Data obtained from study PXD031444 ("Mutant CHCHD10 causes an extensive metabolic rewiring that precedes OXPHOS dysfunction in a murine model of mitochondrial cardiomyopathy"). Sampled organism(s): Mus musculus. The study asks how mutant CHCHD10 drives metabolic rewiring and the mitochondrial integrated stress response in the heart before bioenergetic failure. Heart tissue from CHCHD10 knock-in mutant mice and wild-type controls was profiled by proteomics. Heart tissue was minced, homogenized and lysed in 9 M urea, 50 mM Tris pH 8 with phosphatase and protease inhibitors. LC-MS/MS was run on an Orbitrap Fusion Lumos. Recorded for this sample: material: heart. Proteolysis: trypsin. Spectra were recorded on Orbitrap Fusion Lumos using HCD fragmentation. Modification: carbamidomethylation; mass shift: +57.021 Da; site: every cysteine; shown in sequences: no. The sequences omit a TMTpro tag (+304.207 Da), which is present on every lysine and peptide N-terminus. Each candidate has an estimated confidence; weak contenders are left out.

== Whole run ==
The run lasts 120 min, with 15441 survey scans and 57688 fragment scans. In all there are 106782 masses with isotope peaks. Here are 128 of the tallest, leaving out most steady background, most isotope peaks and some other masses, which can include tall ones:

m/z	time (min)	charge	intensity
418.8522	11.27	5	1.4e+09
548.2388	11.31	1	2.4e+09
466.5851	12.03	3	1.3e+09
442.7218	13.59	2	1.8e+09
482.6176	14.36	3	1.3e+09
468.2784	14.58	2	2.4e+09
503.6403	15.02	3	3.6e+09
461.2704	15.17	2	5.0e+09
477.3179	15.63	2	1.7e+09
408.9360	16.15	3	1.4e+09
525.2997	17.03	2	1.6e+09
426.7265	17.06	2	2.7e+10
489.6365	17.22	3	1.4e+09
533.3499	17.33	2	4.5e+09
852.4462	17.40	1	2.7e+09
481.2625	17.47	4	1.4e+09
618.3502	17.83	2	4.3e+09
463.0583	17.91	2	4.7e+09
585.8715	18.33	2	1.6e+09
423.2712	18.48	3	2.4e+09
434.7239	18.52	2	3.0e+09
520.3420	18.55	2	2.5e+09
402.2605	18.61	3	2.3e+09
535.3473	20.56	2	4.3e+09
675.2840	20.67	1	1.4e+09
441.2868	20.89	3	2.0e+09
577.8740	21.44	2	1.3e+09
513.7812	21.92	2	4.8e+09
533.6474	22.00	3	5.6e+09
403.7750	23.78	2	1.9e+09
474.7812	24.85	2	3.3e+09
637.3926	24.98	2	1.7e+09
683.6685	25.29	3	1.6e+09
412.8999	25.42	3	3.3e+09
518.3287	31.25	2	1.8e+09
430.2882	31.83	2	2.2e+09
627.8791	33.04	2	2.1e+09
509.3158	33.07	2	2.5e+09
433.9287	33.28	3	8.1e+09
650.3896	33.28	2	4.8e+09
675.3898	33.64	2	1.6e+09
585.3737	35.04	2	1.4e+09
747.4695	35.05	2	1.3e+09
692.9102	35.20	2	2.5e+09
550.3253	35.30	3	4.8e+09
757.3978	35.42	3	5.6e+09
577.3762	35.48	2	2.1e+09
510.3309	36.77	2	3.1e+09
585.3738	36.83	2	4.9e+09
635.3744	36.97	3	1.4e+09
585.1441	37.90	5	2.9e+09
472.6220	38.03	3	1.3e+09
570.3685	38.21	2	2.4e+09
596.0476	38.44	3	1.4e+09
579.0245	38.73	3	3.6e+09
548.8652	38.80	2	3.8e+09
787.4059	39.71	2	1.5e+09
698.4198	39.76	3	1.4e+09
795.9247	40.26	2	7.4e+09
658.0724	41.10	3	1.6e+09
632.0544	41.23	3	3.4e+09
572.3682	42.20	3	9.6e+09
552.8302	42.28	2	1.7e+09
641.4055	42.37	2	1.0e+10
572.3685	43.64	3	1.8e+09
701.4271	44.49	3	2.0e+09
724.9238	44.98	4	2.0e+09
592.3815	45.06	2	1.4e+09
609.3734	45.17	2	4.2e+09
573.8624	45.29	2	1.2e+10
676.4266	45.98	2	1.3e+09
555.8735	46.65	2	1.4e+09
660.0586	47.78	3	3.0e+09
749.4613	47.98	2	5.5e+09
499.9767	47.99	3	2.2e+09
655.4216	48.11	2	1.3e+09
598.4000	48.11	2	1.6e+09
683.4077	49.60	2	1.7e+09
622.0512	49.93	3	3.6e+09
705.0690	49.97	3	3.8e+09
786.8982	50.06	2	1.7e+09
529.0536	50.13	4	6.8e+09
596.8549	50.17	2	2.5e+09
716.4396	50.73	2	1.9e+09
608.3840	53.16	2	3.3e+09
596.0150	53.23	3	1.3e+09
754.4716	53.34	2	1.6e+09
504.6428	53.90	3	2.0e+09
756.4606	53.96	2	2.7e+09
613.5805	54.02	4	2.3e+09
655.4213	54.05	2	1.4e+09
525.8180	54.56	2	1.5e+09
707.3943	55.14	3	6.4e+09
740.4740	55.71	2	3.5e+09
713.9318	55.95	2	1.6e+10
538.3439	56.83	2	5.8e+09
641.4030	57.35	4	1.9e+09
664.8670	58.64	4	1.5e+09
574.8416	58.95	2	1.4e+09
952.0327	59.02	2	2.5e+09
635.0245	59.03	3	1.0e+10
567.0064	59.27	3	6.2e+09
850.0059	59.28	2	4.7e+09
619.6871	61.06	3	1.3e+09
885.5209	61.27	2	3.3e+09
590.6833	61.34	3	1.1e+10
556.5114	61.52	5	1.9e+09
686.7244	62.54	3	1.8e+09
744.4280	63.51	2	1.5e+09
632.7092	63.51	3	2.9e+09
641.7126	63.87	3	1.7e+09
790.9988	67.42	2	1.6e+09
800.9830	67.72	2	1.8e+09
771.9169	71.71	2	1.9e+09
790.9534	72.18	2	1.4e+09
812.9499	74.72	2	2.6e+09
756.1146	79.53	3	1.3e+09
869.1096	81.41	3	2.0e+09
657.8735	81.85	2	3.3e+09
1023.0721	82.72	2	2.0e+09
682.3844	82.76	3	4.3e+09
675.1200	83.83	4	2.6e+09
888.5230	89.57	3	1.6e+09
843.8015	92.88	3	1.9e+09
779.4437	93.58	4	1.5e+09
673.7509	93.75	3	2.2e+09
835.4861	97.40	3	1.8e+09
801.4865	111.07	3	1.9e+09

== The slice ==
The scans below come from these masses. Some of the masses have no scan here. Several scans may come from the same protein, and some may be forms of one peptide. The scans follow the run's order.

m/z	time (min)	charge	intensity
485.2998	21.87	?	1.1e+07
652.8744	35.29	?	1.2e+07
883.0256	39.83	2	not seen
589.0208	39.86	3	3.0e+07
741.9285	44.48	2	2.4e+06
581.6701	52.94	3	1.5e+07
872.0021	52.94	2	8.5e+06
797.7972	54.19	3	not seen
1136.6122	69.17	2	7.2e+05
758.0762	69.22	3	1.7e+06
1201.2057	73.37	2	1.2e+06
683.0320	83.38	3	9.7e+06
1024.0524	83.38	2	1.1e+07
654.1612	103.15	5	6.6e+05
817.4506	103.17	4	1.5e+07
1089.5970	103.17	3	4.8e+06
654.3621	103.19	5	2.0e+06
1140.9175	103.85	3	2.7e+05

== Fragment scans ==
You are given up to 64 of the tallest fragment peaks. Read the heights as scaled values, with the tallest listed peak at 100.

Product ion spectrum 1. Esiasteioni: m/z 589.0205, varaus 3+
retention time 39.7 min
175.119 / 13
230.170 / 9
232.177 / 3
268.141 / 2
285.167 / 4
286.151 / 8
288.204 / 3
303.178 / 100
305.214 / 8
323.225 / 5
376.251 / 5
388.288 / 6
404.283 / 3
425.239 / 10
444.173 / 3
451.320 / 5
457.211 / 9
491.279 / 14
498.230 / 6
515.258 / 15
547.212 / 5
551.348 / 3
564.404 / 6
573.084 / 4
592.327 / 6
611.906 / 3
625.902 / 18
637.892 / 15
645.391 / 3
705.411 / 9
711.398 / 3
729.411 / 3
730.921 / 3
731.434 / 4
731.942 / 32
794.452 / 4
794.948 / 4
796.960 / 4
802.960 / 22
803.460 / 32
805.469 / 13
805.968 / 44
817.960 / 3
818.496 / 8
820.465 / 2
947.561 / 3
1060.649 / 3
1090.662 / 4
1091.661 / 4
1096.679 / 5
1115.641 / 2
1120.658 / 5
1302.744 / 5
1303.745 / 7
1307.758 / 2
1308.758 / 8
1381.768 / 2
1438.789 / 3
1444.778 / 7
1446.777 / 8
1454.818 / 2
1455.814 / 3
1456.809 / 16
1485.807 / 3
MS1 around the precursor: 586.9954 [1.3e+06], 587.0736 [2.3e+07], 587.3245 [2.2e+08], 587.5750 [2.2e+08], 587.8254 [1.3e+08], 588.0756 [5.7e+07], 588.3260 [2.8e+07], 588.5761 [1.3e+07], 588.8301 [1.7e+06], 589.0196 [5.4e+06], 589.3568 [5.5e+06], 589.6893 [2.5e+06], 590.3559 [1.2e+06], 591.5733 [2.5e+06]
Rank 1: ADTLLKPDQR
Assignment confidence: 0.99
Source protein: Titin (Ttn, A2ASS6)
Peaks accounted for: 175.119 is y1 | 303.178 is y2 | 515.258 is y4 | 947.561 is y5 | 1060.649 is y6 | 637.892 is y8 2+ | 376.251 is b1 | 491.279 is b2 | 592.327 is b3 | 705.411 is b4 | 818.496 is b5 | 625.902 is b6 2+ | 731.942 is b8 2+ | 285.167 is y2-H2O | 286.151 is y2-NH3 | 498.230 is y4-NH3 | 645.391 is internal KPD | 305.214 is whole tag

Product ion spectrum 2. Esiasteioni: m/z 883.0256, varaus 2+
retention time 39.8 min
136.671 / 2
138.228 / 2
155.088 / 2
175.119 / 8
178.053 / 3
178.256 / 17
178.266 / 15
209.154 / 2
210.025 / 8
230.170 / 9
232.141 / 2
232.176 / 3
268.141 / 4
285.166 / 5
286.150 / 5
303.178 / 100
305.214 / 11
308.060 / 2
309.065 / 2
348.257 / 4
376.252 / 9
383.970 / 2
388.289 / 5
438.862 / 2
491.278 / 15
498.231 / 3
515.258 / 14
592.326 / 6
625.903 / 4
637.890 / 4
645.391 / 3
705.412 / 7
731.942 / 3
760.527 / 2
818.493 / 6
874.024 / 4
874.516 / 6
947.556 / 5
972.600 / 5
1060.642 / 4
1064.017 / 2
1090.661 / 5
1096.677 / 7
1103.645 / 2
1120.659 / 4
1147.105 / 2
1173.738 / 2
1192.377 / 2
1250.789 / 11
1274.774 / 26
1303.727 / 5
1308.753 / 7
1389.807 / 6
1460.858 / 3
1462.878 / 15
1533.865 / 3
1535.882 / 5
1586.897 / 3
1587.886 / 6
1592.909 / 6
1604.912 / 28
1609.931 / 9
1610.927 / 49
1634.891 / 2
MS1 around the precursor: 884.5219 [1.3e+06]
The same neutral mass as scan 1, at another charge and at about the same time. Shared peaks include that scan's b6 2+, b8 2+, y1, y2, y4, y5, y6 and y8 2+.
Rank 1: ADTLLKPDQR
Assignment confidence: 0.99
Source protein: Titin (Ttn, A2ASS6)
Peaks accounted for: 175.119 is y1 | 303.178 is y2 | 515.258 is y4 | 947.556 is y5 | 1060.642 is y6 | 1173.738 is y7 | 1274.774 is y8 | 637.890 is y8 2+ | 1389.807 is y9 | 376.252 is b1 | 491.278 is b2 | 592.326 is b3 | 705.412 is b4 | 818.493 is b5 | 1250.789 is b6 | 625.903 is b6 2+ | 1462.878 is b8 | 731.942 is b8 2+ | 285.166 is y2-H2O | 286.150 is y2-NH3 | 498.231 is y4-NH3 | 348.257 is a1 | 874.024 is p-H2O 2+ | 874.516 is p-NH3 2+ | 645.391 is internal KPD | 760.527 is internal TLLK | 305.214 is whole tag

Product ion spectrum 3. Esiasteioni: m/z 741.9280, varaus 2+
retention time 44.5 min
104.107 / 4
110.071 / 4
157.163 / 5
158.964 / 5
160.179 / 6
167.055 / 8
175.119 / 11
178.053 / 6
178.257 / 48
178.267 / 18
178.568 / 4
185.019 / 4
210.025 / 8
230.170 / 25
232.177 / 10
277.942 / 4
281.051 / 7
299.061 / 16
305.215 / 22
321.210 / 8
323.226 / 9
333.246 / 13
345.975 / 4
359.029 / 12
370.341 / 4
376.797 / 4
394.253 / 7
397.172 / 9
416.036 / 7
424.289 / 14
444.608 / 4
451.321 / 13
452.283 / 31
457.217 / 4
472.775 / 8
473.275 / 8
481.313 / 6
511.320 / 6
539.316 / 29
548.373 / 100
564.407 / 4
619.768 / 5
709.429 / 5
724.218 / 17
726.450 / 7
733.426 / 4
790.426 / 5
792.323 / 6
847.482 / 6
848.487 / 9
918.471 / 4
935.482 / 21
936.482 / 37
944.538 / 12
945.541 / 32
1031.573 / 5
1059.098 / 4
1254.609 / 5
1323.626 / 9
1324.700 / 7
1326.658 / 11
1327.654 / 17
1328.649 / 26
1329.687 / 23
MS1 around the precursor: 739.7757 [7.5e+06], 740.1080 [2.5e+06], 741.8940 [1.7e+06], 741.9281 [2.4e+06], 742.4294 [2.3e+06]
Rank 1: FSPPSDPK
Assignment confidence: 0.99
Source protein: Titin (Ttn, A2ASS6)
Peaks accounted for: 451.321 is y1 | 548.373 is y2 | 847.482 is y5 | 944.538 is y6 | 472.775 is y6 2+ | 1031.573 is y7 | 452.283 is b1 | 539.316 is b2 | 733.426 is b4 | 935.482 is b6 | 424.289 is a1 | 511.320 is a2 | 397.172 is internal PPSD | 305.215 is whole tag | 473.275 is y6 2+ isotope

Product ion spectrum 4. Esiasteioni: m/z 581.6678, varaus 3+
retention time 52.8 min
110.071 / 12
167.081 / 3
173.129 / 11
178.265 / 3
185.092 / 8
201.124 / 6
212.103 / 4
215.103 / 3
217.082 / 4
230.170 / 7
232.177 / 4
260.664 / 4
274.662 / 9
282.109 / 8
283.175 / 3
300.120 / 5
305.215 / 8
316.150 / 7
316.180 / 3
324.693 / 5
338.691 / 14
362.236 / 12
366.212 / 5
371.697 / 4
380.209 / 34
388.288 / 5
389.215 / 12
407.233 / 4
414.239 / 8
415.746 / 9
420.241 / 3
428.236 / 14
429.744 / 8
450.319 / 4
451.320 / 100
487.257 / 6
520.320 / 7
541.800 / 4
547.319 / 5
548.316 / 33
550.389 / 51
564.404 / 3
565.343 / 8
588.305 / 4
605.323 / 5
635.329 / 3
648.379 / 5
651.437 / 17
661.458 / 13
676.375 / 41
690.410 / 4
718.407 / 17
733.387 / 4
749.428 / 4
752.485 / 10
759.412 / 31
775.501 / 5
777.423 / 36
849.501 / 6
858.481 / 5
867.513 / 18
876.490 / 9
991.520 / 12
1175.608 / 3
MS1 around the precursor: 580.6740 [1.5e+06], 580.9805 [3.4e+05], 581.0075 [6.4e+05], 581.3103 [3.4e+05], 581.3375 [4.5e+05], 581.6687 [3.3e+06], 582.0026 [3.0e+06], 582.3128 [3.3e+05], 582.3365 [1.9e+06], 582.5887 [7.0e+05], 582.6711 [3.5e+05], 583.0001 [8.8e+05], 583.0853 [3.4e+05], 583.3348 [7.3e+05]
Rank 1: GWQTVDTTVK
Assignment confidence: 0.99
Source protein: Titin (Ttn, A2ASS6)
Peaks accounted for: 451.320 is y1 | 550.389 is y2 | 651.437 is y3 | 752.485 is y4 | 867.513 is y5 | 362.236 is b1 | 548.316 is b2 | 676.375 is b3 | 777.423 is b4 | 876.490 is b5 | 991.520 is b6 | 849.501 is y5-H2O | 759.412 is b4-H2O | 858.481 is b5-H2O | 1175.608 is b8-H2O | 520.320 is a2 | 648.379 is a3 | 749.428 is a4 | 173.129 is internal TV-CO | 201.124 is internal TV | 215.103 is internal VD | 217.082 is internal DT | 316.150 is internal TVD | 305.215 is whole tag

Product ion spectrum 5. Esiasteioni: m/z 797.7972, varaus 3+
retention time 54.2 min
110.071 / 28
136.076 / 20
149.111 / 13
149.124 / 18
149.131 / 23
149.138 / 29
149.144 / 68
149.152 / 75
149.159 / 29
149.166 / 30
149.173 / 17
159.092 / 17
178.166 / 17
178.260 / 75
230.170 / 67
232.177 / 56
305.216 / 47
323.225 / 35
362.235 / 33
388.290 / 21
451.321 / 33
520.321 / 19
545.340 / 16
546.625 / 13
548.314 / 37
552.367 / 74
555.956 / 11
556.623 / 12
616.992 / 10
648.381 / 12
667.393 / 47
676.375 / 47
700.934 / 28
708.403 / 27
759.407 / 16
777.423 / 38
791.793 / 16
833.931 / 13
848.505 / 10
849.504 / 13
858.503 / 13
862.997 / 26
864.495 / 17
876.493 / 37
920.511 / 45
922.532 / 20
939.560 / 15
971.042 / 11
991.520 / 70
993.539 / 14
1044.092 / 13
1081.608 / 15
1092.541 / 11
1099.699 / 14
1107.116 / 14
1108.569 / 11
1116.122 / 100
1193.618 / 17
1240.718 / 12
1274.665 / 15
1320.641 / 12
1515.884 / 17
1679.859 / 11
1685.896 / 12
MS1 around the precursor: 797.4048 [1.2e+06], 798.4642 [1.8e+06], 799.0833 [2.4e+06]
Against scan 4, this peptide measures about 648.39 Da heavier. Shared peaks include that scan's b1, b2, b3, b4, b5, b6 and y1. Shifted by that mass: scan 4's y5 to 1515.884 (y8 here).
Rank 1: GWQTVDTTVKDTK
Assignment confidence: 0.99
Source protein: Titin (Ttn, A2ASS6)
Peaks accounted for: 451.321 is y1 | 552.367 is y2 | 667.393 is y3 | 1099.699 is y4 | 700.934 is y7 2+ | 1515.884 is y8 | 858.503 is y10 2+ | 922.532 is y11 2+ | 362.235 is b1 | 548.314 is b2 | 676.375 is b3 | 777.423 is b4 | 876.493 is b5 | 991.520 is b6 | 1193.618 is b8 | 862.997 is b10 2+ | 920.511 is b11 2+ | 971.042 is b12 2+ | 849.504 is y10-H2O 2+ | 759.407 is b4-H2O | 1274.665 is b9-H2O | 520.321 is a2 | 648.381 is a3 | 791.793 is p-H2O 3+ | 159.092 is imm W | 305.216 is whole tag

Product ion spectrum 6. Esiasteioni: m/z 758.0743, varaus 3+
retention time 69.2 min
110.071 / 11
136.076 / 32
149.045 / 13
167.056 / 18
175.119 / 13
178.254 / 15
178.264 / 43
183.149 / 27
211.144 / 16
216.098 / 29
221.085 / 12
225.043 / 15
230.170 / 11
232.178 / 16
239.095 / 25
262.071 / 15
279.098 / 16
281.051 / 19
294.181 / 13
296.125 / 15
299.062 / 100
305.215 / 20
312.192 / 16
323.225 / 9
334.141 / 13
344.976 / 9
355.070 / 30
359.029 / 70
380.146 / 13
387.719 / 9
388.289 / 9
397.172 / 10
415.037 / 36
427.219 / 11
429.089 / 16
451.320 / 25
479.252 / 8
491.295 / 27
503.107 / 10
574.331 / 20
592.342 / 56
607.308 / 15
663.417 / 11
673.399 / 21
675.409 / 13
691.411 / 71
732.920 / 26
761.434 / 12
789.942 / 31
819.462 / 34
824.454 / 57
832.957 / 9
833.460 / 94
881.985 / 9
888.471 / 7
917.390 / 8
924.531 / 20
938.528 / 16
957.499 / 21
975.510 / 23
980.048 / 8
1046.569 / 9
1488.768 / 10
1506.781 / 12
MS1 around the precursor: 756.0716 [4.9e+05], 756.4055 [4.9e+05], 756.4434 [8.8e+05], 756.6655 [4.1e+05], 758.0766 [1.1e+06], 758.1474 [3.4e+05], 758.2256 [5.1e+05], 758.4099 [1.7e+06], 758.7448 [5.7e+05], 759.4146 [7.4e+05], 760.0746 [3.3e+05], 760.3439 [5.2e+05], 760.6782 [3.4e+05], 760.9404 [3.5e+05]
Rank 1: WTVPEKDGGSPITNY
Assignment confidence: 0.99
Source protein: Titin (Ttn, A2ASS6)
Peaks accounted for: 296.125 is y2 | 397.172 is y3 | 607.308 is y5 | 491.295 is b1 | 592.342 is b2 | 691.411 is b3 | 675.409 is b6 2+ | 732.920 is b7 2+ | 761.434 is b8 2+ | 789.942 is b9 2+ | 833.460 is b10 2+ | 881.985 is b11 2+ | 938.528 is b12 2+ | 279.098 is y2-NH3 | 380.146 is y3-NH3 | 574.331 is b2-H2O | 673.399 is b3-H2O | 824.454 is b10-H2O 2+ | 980.048 is b13-H2O 2+ | 663.417 is a3 | 183.149 is internal PI-CO | 211.144 is internal PI | 216.098 is internal TN | 294.181 is internal PIT-H2O | 312.192 is internal PIT | 427.219 is internal TVPE | 888.471 is internal PEKDGG | 136.076 is imm Y | 305.215 is whole tag

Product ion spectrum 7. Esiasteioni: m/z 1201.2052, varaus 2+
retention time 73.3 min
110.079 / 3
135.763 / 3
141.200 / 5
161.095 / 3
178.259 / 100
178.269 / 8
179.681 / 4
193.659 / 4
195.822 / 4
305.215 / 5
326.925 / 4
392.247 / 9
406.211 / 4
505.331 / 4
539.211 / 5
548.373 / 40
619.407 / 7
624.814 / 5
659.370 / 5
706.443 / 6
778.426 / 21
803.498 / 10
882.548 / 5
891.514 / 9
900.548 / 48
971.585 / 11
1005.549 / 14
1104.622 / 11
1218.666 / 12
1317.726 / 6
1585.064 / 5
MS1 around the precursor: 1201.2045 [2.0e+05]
Rank 1: SISGEINVNVIAPPSAPK
Assignment confidence: 0.99
Source protein: Titin (Ttn, A2ASS6)
Peaks accounted for: 548.373 is y2 | 619.407 is y3 | 706.443 is y4 | 803.498 is y5 | 900.548 is y6 | 971.585 is y7 | 392.247 is b1 | 505.331 is b2 | 778.426 is b5 | 891.514 is b6 | 1005.549 is b7 | 1104.622 is b8 | 1218.666 is b9 | 1317.726 is b10 | 305.215 is whole tag

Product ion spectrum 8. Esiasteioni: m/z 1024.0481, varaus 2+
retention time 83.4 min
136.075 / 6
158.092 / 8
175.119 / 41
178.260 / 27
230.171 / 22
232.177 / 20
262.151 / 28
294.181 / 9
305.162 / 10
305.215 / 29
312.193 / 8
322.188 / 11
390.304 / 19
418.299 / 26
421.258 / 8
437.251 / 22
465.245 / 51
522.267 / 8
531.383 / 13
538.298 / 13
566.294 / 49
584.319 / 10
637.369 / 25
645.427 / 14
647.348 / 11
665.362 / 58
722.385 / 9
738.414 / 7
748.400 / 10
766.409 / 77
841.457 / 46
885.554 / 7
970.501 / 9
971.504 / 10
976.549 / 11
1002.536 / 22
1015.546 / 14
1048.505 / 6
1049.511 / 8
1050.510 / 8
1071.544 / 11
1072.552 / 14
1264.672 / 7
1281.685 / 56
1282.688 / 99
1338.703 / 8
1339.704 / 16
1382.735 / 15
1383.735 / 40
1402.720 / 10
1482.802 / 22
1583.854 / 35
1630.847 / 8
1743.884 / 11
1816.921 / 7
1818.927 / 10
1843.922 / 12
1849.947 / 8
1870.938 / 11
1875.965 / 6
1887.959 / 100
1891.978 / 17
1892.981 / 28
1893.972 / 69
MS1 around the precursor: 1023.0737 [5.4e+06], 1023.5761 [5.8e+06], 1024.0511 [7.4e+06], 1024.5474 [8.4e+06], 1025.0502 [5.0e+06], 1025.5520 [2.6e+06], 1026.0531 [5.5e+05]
Rank 1: CTVTPLTEGSLYVFR
Assignment confidence: 0.99
Source protein: Titin (Ttn, A2ASS6)
Peaks accounted for: 175.119 is y1 | 322.188 is y2 | 421.258 is y3 | 584.319 is y4 | 841.457 is y7 | 970.501 is y8 | 1071.544 is y9 | 1281.685 is y11 | 1382.735 is y12 | 465.245 is b1 | 566.294 is b2 | 665.362 is b3 | 766.409 is b4 | 976.549 is b6 | 158.092 is y1-NH3 | 305.162 is y2-NH3 | 647.348 is b3-H2O | 748.400 is b4-H2O | 437.251 is a1 | 538.298 is a2 | 637.369 is a3 | 738.414 is a4 | 294.181 is internal TPL-H2O | 312.193 is internal TPL | 136.075 is imm Y | 305.215 is whole tag | 971.504 is y8 isotope | 1072.552 is y9 isotope

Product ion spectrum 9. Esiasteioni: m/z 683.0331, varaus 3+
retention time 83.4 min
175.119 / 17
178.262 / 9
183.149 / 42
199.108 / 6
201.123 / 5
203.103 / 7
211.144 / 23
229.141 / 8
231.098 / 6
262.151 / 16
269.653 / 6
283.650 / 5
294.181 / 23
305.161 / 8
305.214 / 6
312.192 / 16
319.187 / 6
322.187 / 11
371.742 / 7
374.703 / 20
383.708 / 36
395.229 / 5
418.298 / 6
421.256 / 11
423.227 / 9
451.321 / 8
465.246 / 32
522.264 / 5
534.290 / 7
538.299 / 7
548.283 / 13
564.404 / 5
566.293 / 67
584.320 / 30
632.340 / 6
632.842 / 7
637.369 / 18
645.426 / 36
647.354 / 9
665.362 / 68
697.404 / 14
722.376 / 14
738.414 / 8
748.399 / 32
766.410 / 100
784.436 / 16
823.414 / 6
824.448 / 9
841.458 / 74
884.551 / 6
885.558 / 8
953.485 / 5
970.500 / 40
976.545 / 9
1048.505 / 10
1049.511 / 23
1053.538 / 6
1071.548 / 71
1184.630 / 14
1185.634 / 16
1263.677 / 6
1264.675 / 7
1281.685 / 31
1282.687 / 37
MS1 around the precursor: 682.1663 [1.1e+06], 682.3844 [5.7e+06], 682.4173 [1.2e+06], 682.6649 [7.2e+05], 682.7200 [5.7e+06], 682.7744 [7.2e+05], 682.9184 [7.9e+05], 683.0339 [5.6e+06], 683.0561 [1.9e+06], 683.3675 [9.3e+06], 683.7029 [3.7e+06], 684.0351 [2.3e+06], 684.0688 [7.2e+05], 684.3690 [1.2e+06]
The same neutral mass as scan 8, in a different charge state and at about the same time. Recurring here: scan 8's y1, y2, y3, y4, y7, y8, y9 and y11.
Rank 1: CTVTPLTEGSLYVFR
Assignment confidence: 0.99
Source protein: Titin (Ttn, A2ASS6)
Peaks accounted for: 175.119 is y1 | 322.187 is y2 | 421.256 is y3 | 584.320 is y4 | 697.404 is y5 | 784.436 is y6 | 841.458 is y7 | 970.500 is y8 | 1071.548 is y9 | 1184.630 is y10 | 1281.685 is y11 | 465.246 is b1 | 566.293 is b2 | 665.362 is b3 | 766.410 is b4 | 976.545 is b6 | 305.161 is y2-NH3 | 1053.538 is y9-H2O | 632.340 is y11-H2O 2+ | 548.283 is b2-H2O | 647.354 is b3-H2O | 748.399 is b4-H2O | 538.299 is a2 | 637.369 is a3 | 738.414 is a4 | 183.149 is internal PL-CO | 199.108 is internal TP | 201.123 is internal TV | 203.103 is internal TE-CO | 211.144 is internal PL | 231.098 is internal TE | 294.181 is internal TPL-H2O | 312.192 is internal TPL | 305.214 is whole tag | 632.842 is y11-H2O 2+ isotope | 1185.634 is y10 isotope | 1282.687 is y11 isotope

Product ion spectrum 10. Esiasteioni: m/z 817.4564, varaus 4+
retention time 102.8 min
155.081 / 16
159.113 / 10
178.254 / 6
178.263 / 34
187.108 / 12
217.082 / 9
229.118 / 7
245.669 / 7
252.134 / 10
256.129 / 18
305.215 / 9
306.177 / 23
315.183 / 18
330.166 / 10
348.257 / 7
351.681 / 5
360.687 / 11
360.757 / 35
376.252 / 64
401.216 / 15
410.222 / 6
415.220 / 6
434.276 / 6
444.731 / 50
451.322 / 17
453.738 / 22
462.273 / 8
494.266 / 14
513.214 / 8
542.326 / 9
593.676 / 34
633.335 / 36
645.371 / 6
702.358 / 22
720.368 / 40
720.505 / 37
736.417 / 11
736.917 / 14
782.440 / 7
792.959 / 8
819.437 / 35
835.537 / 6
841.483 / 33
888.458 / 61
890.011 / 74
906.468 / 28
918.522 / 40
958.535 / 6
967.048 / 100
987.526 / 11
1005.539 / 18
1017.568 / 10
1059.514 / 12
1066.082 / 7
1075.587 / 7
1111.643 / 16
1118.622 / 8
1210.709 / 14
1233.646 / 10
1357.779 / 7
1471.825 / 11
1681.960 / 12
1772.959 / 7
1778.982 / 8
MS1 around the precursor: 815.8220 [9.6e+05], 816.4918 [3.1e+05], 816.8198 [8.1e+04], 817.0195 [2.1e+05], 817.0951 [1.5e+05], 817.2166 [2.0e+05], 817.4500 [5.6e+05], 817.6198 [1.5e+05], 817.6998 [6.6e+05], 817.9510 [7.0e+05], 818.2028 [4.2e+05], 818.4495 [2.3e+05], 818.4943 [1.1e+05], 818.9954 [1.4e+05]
Rank 1: APCSVSVLDTPGPPINFVFEDIRK
Assignment confidence: 0.90
Source protein: Titin (Ttn, A2ASS6)
Peaks accounted for: 451.322 is y1 | 720.505 is y3 | 360.757 is y3 2+ | 835.537 is y4 | 1111.643 is y6 | 1210.709 is y7 | 1357.779 is y8 | 1471.825 is y9 | 736.417 is y9 2+ | 792.959 is y10 2+ | 1681.960 is y11 | 841.483 is y11 2+ | 890.011 is y12 2+ | 593.676 is y12 3+ | 918.522 is y13 2+ | 967.048 is y14 2+ | 1017.568 is y15 2+ | 376.252 is b1 | 633.335 is b3 | 720.368 is b4 | 819.437 is b5 | 906.468 is b6 | 1005.539 is b7 | 1118.622 is b8 | 1233.646 is b9 | 958.535 is y14-NH3 2+ | 1066.082 is y16-H2O 2+ | 702.358 is b4-H2O | 888.458 is b6-H2O | 987.526 is b7-H2O | 348.257 is a1 | 155.081 is internal PG | 159.113 is internal SV-CO | 187.108 is internal SV | 217.082 is internal DT | 229.118 is internal LD | 252.134 is internal PGP | 256.129 is internal TPG | 330.166 is internal LDT | 415.220 is internal SVLD | 462.273 is internal PGPPI | 305.215 is whole tag | 736.917 is y9 2+ isotope

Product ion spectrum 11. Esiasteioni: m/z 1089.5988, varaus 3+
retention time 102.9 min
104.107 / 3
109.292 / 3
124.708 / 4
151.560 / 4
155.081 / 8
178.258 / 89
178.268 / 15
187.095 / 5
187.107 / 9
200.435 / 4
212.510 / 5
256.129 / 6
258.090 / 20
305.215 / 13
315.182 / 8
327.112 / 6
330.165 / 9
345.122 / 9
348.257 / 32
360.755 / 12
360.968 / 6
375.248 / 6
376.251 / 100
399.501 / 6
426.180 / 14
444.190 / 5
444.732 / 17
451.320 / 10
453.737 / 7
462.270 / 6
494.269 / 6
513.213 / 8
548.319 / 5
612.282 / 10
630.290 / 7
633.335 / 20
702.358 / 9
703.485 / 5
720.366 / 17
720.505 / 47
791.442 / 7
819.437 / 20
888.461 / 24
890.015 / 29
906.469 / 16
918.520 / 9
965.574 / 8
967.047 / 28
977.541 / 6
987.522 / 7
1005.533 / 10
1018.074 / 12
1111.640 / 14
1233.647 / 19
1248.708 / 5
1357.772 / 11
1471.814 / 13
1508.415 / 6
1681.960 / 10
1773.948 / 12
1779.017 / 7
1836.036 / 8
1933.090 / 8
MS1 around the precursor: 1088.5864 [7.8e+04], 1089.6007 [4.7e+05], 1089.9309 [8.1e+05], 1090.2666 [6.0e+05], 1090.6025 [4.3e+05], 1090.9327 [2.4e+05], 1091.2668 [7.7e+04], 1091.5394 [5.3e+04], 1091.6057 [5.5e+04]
The same neutral mass as scan 10, at another charge and at about the same time. Shared peaks include scan 10's y3 2+, y6, y8, y9, y11, y12 2+, y13 2+ and y14 2+.
Rank 1: APCSVSVLDTPGPPINFVFEDIRK
Assignment confidence: 0.99
Source protein: Titin (Ttn, A2ASS6)
Peaks accounted for: 451.320 is y1 | 720.505 is y3 | 360.755 is y3 2+ | 1111.640 is y6 | 1357.772 is y8 | 1471.814 is y9 | 1681.960 is y11 | 1779.017 is y12 | 890.015 is y12 2+ | 1836.036 is y13 | 918.520 is y13 2+ | 1933.090 is y14 | 967.047 is y14 2+ | 376.251 is b1 | 633.335 is b3 | 720.366 is b4 | 819.437 is b5 | 906.469 is b6 | 1005.533 is b7 | 1233.647 is b9 | 703.485 is y3-NH3 | 702.358 is b4-H2O | 888.461 is b6-H2O | 987.522 is b7-H2O | 348.257 is a1 | 791.442 is a5 | 977.541 is a7 | 155.081 is internal PG | 187.107 is internal SV | 256.129 is internal TPG | 258.090 is internal PC | 327.112 is internal PCS-H2O | 330.165 is internal LDT | 345.122 is internal PCS | 444.190 is internal PCSV | 462.270 is internal PGPPI | 630.290 is internal PCSVSV | 305.215 is whole tag

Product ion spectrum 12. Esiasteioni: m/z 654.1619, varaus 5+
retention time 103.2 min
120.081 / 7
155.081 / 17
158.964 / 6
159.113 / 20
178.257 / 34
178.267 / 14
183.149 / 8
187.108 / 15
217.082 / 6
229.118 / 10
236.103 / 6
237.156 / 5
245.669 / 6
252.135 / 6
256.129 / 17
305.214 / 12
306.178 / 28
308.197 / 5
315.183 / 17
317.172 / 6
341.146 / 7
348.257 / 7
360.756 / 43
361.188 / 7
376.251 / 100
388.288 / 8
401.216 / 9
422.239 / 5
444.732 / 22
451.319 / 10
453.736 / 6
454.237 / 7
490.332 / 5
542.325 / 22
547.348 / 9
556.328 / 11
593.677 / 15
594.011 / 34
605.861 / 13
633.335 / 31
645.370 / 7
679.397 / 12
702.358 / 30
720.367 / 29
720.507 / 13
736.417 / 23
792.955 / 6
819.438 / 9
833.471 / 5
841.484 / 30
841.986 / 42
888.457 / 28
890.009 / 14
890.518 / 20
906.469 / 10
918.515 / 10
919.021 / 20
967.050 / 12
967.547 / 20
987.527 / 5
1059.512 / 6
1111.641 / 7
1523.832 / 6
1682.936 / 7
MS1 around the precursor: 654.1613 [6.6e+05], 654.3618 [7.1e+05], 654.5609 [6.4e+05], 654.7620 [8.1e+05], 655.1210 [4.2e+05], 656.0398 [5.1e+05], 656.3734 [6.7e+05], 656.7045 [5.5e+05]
The same neutral mass as scan 11, in a different charge state and at about the same time. Recurring here: that scan's b6, y1, y3, y3 2+, y6, y12 2+, y13 2+ and y14 2+.
Rank 1: APCSVSVLDTPGPPINFVFEDIRK
Assignment confidence: 0.99
Source protein: Titin (Ttn, A2ASS6)
Peaks accounted for: 451.319 is y1 | 720.507 is y3 | 360.756 is y3 2+ | 1111.641 is y6 | 556.328 is y6 2+ | 605.861 is y7 2+ | 679.397 is y8 2+ | 736.417 is y9 2+ | 792.955 is y10 2+ | 841.484 is y11 2+ | 890.009 is y12 2+ | 593.677 is y12 3+ | 918.515 is y13 2+ | 967.050 is y14 2+ | 376.251 is b1 | 633.335 is b3 | 720.367 is b4 | 819.438 is b5 | 906.469 is b6 | 702.358 is b4-H2O | 888.457 is b6-H2O | 987.527 is b7-H2O | 348.257 is a1 | 155.081 is internal PG | 159.113 is internal SV-CO | 187.108 is internal SV | 217.082 is internal DT | 229.118 is internal LD | 252.135 is internal PGP | 256.129 is internal TPG | 308.197 is internal PPI | 361.188 is internal NFV | 422.239 is internal PPIN | 120.081 is imm F | 305.214 is whole tag | 841.986 is y11 2+ isotope | 890.518 is y12 2+ isotope | 919.021 is y13 2+ isotope | 967.547 is y14 2+ isotope

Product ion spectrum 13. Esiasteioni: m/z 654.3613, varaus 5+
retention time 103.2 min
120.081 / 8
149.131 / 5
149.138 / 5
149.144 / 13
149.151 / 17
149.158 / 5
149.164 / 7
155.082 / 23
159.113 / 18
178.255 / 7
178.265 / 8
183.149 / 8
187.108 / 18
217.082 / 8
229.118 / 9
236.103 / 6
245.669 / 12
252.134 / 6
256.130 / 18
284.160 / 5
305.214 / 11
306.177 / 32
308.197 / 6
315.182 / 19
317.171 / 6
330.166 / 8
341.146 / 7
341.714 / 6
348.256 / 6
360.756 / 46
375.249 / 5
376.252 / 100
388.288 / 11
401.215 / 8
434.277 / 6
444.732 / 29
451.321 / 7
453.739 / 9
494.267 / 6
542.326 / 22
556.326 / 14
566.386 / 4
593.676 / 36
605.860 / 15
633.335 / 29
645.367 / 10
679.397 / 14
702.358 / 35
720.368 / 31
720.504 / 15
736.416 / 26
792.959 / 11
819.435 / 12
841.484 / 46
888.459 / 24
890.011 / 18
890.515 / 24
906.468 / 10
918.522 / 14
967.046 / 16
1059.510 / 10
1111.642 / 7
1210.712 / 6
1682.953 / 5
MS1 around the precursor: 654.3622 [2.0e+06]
Rank 1: APCSVSVLDTPGPPINFVFEDIRK with an M+1 precursor
Assignment confidence: 0.99
Source protein: Titin (Ttn, A2ASS6)
Peaks accounted for: 451.321 is y1 | 720.504 is y3 | 360.756 is y3 2+ | 1111.642 is y6 | 556.326 is y6 2+ | 1210.712 is y7 | 605.860 is y7 2+ | 679.397 is y8 2+ | 736.416 is y9 2+ | 792.959 is y10 2+ | 841.484 is y11 2+ | 890.011 is y12 2+ | 593.676 is y12 3+ | 918.522 is y13 2+ | 967.046 is y14 2+ | 376.252 is b1 | 633.335 is b3 | 720.368 is b4 | 819.435 is b5 | 906.468 is b6 | 702.358 is b4-H2O | 888.459 is b6-H2O | 348.256 is a1 | 155.082 is internal PG | 159.113 is internal SV-CO | 187.108 is internal SV | 217.082 is internal DT | 229.118 is internal LD | 252.134 is internal PGP | 256.130 is internal TPG | 308.197 is internal PPI | 330.166 is internal LDT | 120.081 is imm F | 305.214 is whole tag | 890.515 is y12 2+ isotope

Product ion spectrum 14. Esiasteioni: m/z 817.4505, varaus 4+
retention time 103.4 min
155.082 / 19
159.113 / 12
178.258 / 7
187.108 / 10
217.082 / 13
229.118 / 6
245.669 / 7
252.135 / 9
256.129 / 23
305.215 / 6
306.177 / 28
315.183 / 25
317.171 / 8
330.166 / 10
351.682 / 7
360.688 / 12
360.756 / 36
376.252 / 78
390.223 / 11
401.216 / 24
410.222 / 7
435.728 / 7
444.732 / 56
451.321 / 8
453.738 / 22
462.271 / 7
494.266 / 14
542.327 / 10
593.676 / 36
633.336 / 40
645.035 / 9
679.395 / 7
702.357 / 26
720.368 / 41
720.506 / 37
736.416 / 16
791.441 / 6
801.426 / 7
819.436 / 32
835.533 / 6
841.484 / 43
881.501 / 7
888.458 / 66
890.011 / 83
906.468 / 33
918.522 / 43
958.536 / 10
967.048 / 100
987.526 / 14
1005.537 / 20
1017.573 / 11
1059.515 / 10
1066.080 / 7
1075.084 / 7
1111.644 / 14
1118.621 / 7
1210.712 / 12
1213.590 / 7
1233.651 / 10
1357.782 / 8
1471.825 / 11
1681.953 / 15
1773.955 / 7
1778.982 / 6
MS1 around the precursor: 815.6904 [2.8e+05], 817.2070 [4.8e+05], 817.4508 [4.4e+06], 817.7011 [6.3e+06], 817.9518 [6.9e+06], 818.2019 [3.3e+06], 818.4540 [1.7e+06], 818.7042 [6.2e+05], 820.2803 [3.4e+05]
The same neutral mass as scan 12, in a different charge state and at about the same time. Shared peaks include that scan's y6, y8 2+, y9 2+, y11 2+, y12 2+, y12 3+, y13 2+ and y14 2+.
Rank 1: APCSVSVLDTPGPPINFVFEDIRK
Assignment confidence: 0.99
Source protein: Titin (Ttn, A2ASS6)
Peaks accounted for: 451.321 is y1 | 720.506 is y3 | 360.756 is y3 2+ | 835.533 is y4 | 1111.644 is y6 | 1210.712 is y7 | 1357.782 is y8 | 679.395 is y8 2+ | 1471.825 is y9 | 736.416 is y9 2+ | 1681.953 is y11 | 841.484 is y11 2+ | 890.011 is y12 2+ | 593.676 is y12 3+ | 918.522 is y13 2+ | 967.048 is y14 2+ | 645.035 is y14 3+ | 1017.573 is y15 2+ | 1075.084 is y16 2+ | 376.252 is b1 | 633.336 is b3 | 720.368 is b4 | 819.436 is b5 | 906.468 is b6 | 1005.537 is b7 | 1118.621 is b8 | 1233.651 is b9 | 881.501 is y12-NH3 2+ | 958.536 is y14-NH3 2+ | 1066.080 is y16-H2O 2+ | 702.357 is b4-H2O | 801.426 is b5-H2O | 888.458 is b6-H2O | 987.526 is b7-H2O | 791.441 is a5 | 155.082 is internal PG | 159.113 is internal SV-CO | 187.108 is internal SV | 217.082 is internal DT | 229.118 is internal LD | 252.135 is internal PGP | 256.129 is internal TPG | 330.166 is internal LDT | 462.271 is internal PGPPI | 305.215 is whole tag

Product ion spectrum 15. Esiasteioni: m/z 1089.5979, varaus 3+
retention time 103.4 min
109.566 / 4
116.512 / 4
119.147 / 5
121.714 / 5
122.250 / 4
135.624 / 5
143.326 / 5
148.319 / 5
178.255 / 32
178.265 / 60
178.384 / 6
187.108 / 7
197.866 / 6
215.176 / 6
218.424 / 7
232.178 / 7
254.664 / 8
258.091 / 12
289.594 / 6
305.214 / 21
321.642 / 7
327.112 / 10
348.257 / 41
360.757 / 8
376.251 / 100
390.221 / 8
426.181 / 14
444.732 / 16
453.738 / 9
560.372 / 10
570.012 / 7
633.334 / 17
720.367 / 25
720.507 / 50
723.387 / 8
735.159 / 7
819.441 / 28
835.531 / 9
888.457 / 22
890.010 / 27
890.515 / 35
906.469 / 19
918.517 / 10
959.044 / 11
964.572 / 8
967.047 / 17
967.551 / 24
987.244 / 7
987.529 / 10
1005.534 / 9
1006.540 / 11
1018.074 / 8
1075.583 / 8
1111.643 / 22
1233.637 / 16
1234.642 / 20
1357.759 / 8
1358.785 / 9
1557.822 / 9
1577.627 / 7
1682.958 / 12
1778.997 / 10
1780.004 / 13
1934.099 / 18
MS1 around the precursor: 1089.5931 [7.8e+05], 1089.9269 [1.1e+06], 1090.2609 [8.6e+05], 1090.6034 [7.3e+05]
The same neutral mass as scan 14, at another charge and at about the same time. The peaks in common include that scan's b9, y3, y3 2+, y4, y6, y12 2+, y13 2+ and y14 2+.
Rank 1: APCSVSVLDTPGPPINFVFEDIRK
Assignment confidence: 0.99
Source protein: Titin (Ttn, A2ASS6)
Peaks accounted for: 720.507 is y3 | 360.757 is y3 2+ | 835.531 is y4 | 964.572 is y5 | 1111.643 is y6 | 1778.997 is y12 | 890.010 is y12 2+ | 918.517 is y13 2+ | 967.047 is y14 2+ | 376.251 is b1 | 633.334 is b3 | 720.367 is b4 | 819.441 is b5 | 906.469 is b6 | 1005.534 is b7 | 1233.637 is b9 | 888.457 is b6-H2O | 987.529 is b7-H2O | 348.257 is a1 | 187.108 is internal SV | 258.091 is internal PC | 305.214 is whole tag | 890.515 is y12 2+ isotope | 967.551 is y14 2+ isotope | 1006.540 is b7 isotope | 1234.642 is b9 isotope | 1780.004 is y12 isotope

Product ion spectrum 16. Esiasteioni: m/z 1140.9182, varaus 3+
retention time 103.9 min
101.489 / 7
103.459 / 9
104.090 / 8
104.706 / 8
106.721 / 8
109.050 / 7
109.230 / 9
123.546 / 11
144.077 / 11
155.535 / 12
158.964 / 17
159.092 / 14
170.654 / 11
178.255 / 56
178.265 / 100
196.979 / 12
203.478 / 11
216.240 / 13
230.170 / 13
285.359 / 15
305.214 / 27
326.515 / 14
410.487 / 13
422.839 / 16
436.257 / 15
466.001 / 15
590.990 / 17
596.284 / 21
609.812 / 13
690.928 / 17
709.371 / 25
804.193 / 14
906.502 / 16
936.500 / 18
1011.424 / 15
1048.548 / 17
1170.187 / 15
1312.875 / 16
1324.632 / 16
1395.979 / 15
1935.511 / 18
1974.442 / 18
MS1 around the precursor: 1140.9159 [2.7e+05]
Rank 1: MCLLNWSDPADDGGSDITGFIIERK with an M+2 precursor
Assignment confidence: 0.90
Source protein: Titin (Ttn, A2ASS6)
Peaks accounted for: 690.928 is y9 2+ | 906.502 is y14 2+ | 436.257 is b1 | 596.284 is b2 | 709.371 is b3 | 936.500 is b5 | 1324.632 is b8 | 159.092 is imm W | 305.214 is whole tag

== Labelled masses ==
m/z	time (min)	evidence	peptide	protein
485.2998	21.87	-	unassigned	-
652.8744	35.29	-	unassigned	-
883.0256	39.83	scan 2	ADTLLKPDQR	Ttn
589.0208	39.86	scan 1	ADTLLKPDQR	Ttn
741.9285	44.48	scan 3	FSPPSDPK	Ttn
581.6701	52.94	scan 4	GWQTVDTTVK	Ttn
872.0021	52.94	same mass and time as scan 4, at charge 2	GWQTVDTTVK	Ttn
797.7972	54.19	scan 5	GWQTVDTTVKDTK	Ttn
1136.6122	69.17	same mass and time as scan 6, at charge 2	WTVPEKDGGSPITNY	Ttn
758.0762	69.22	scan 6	WTVPEKDGGSPITNY	Ttn
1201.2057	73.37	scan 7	SISGEINVNVIAPPSAPK	Ttn
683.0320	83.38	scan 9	CTVTPLTEGSLYVFR	Ttn
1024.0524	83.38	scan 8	CTVTPLTEGSLYVFR	Ttn
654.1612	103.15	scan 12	APCSVSVLDTPGPPINFVFEDIRK	Ttn
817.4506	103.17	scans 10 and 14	APCSVSVLDTPGPPINFVFEDIRK	Ttn
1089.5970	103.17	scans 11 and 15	APCSVSVLDTPGPPINFVFEDIRK	Ttn
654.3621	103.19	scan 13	APCSVSVLDTPGPPINFVFEDIRK with an M+1 precursor	Ttn
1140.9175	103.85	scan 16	MCLLNWSDPADDGGSDITGFIIERK with an M+2 precursor	Ttn

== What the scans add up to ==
- Scans 1, 2, 3, 4, 5, 6, 7, 8, 9, 10, 11, 12, 13, 14, 15 and 16: 9 peptides of Titin (Ttn, A2ASS6). These scans cover residues 15264-15281, 15516-15525, 15893-15907, 15918-15945, 16581-16604, 16776-16783 and 17001-17025 of its 35213 residues.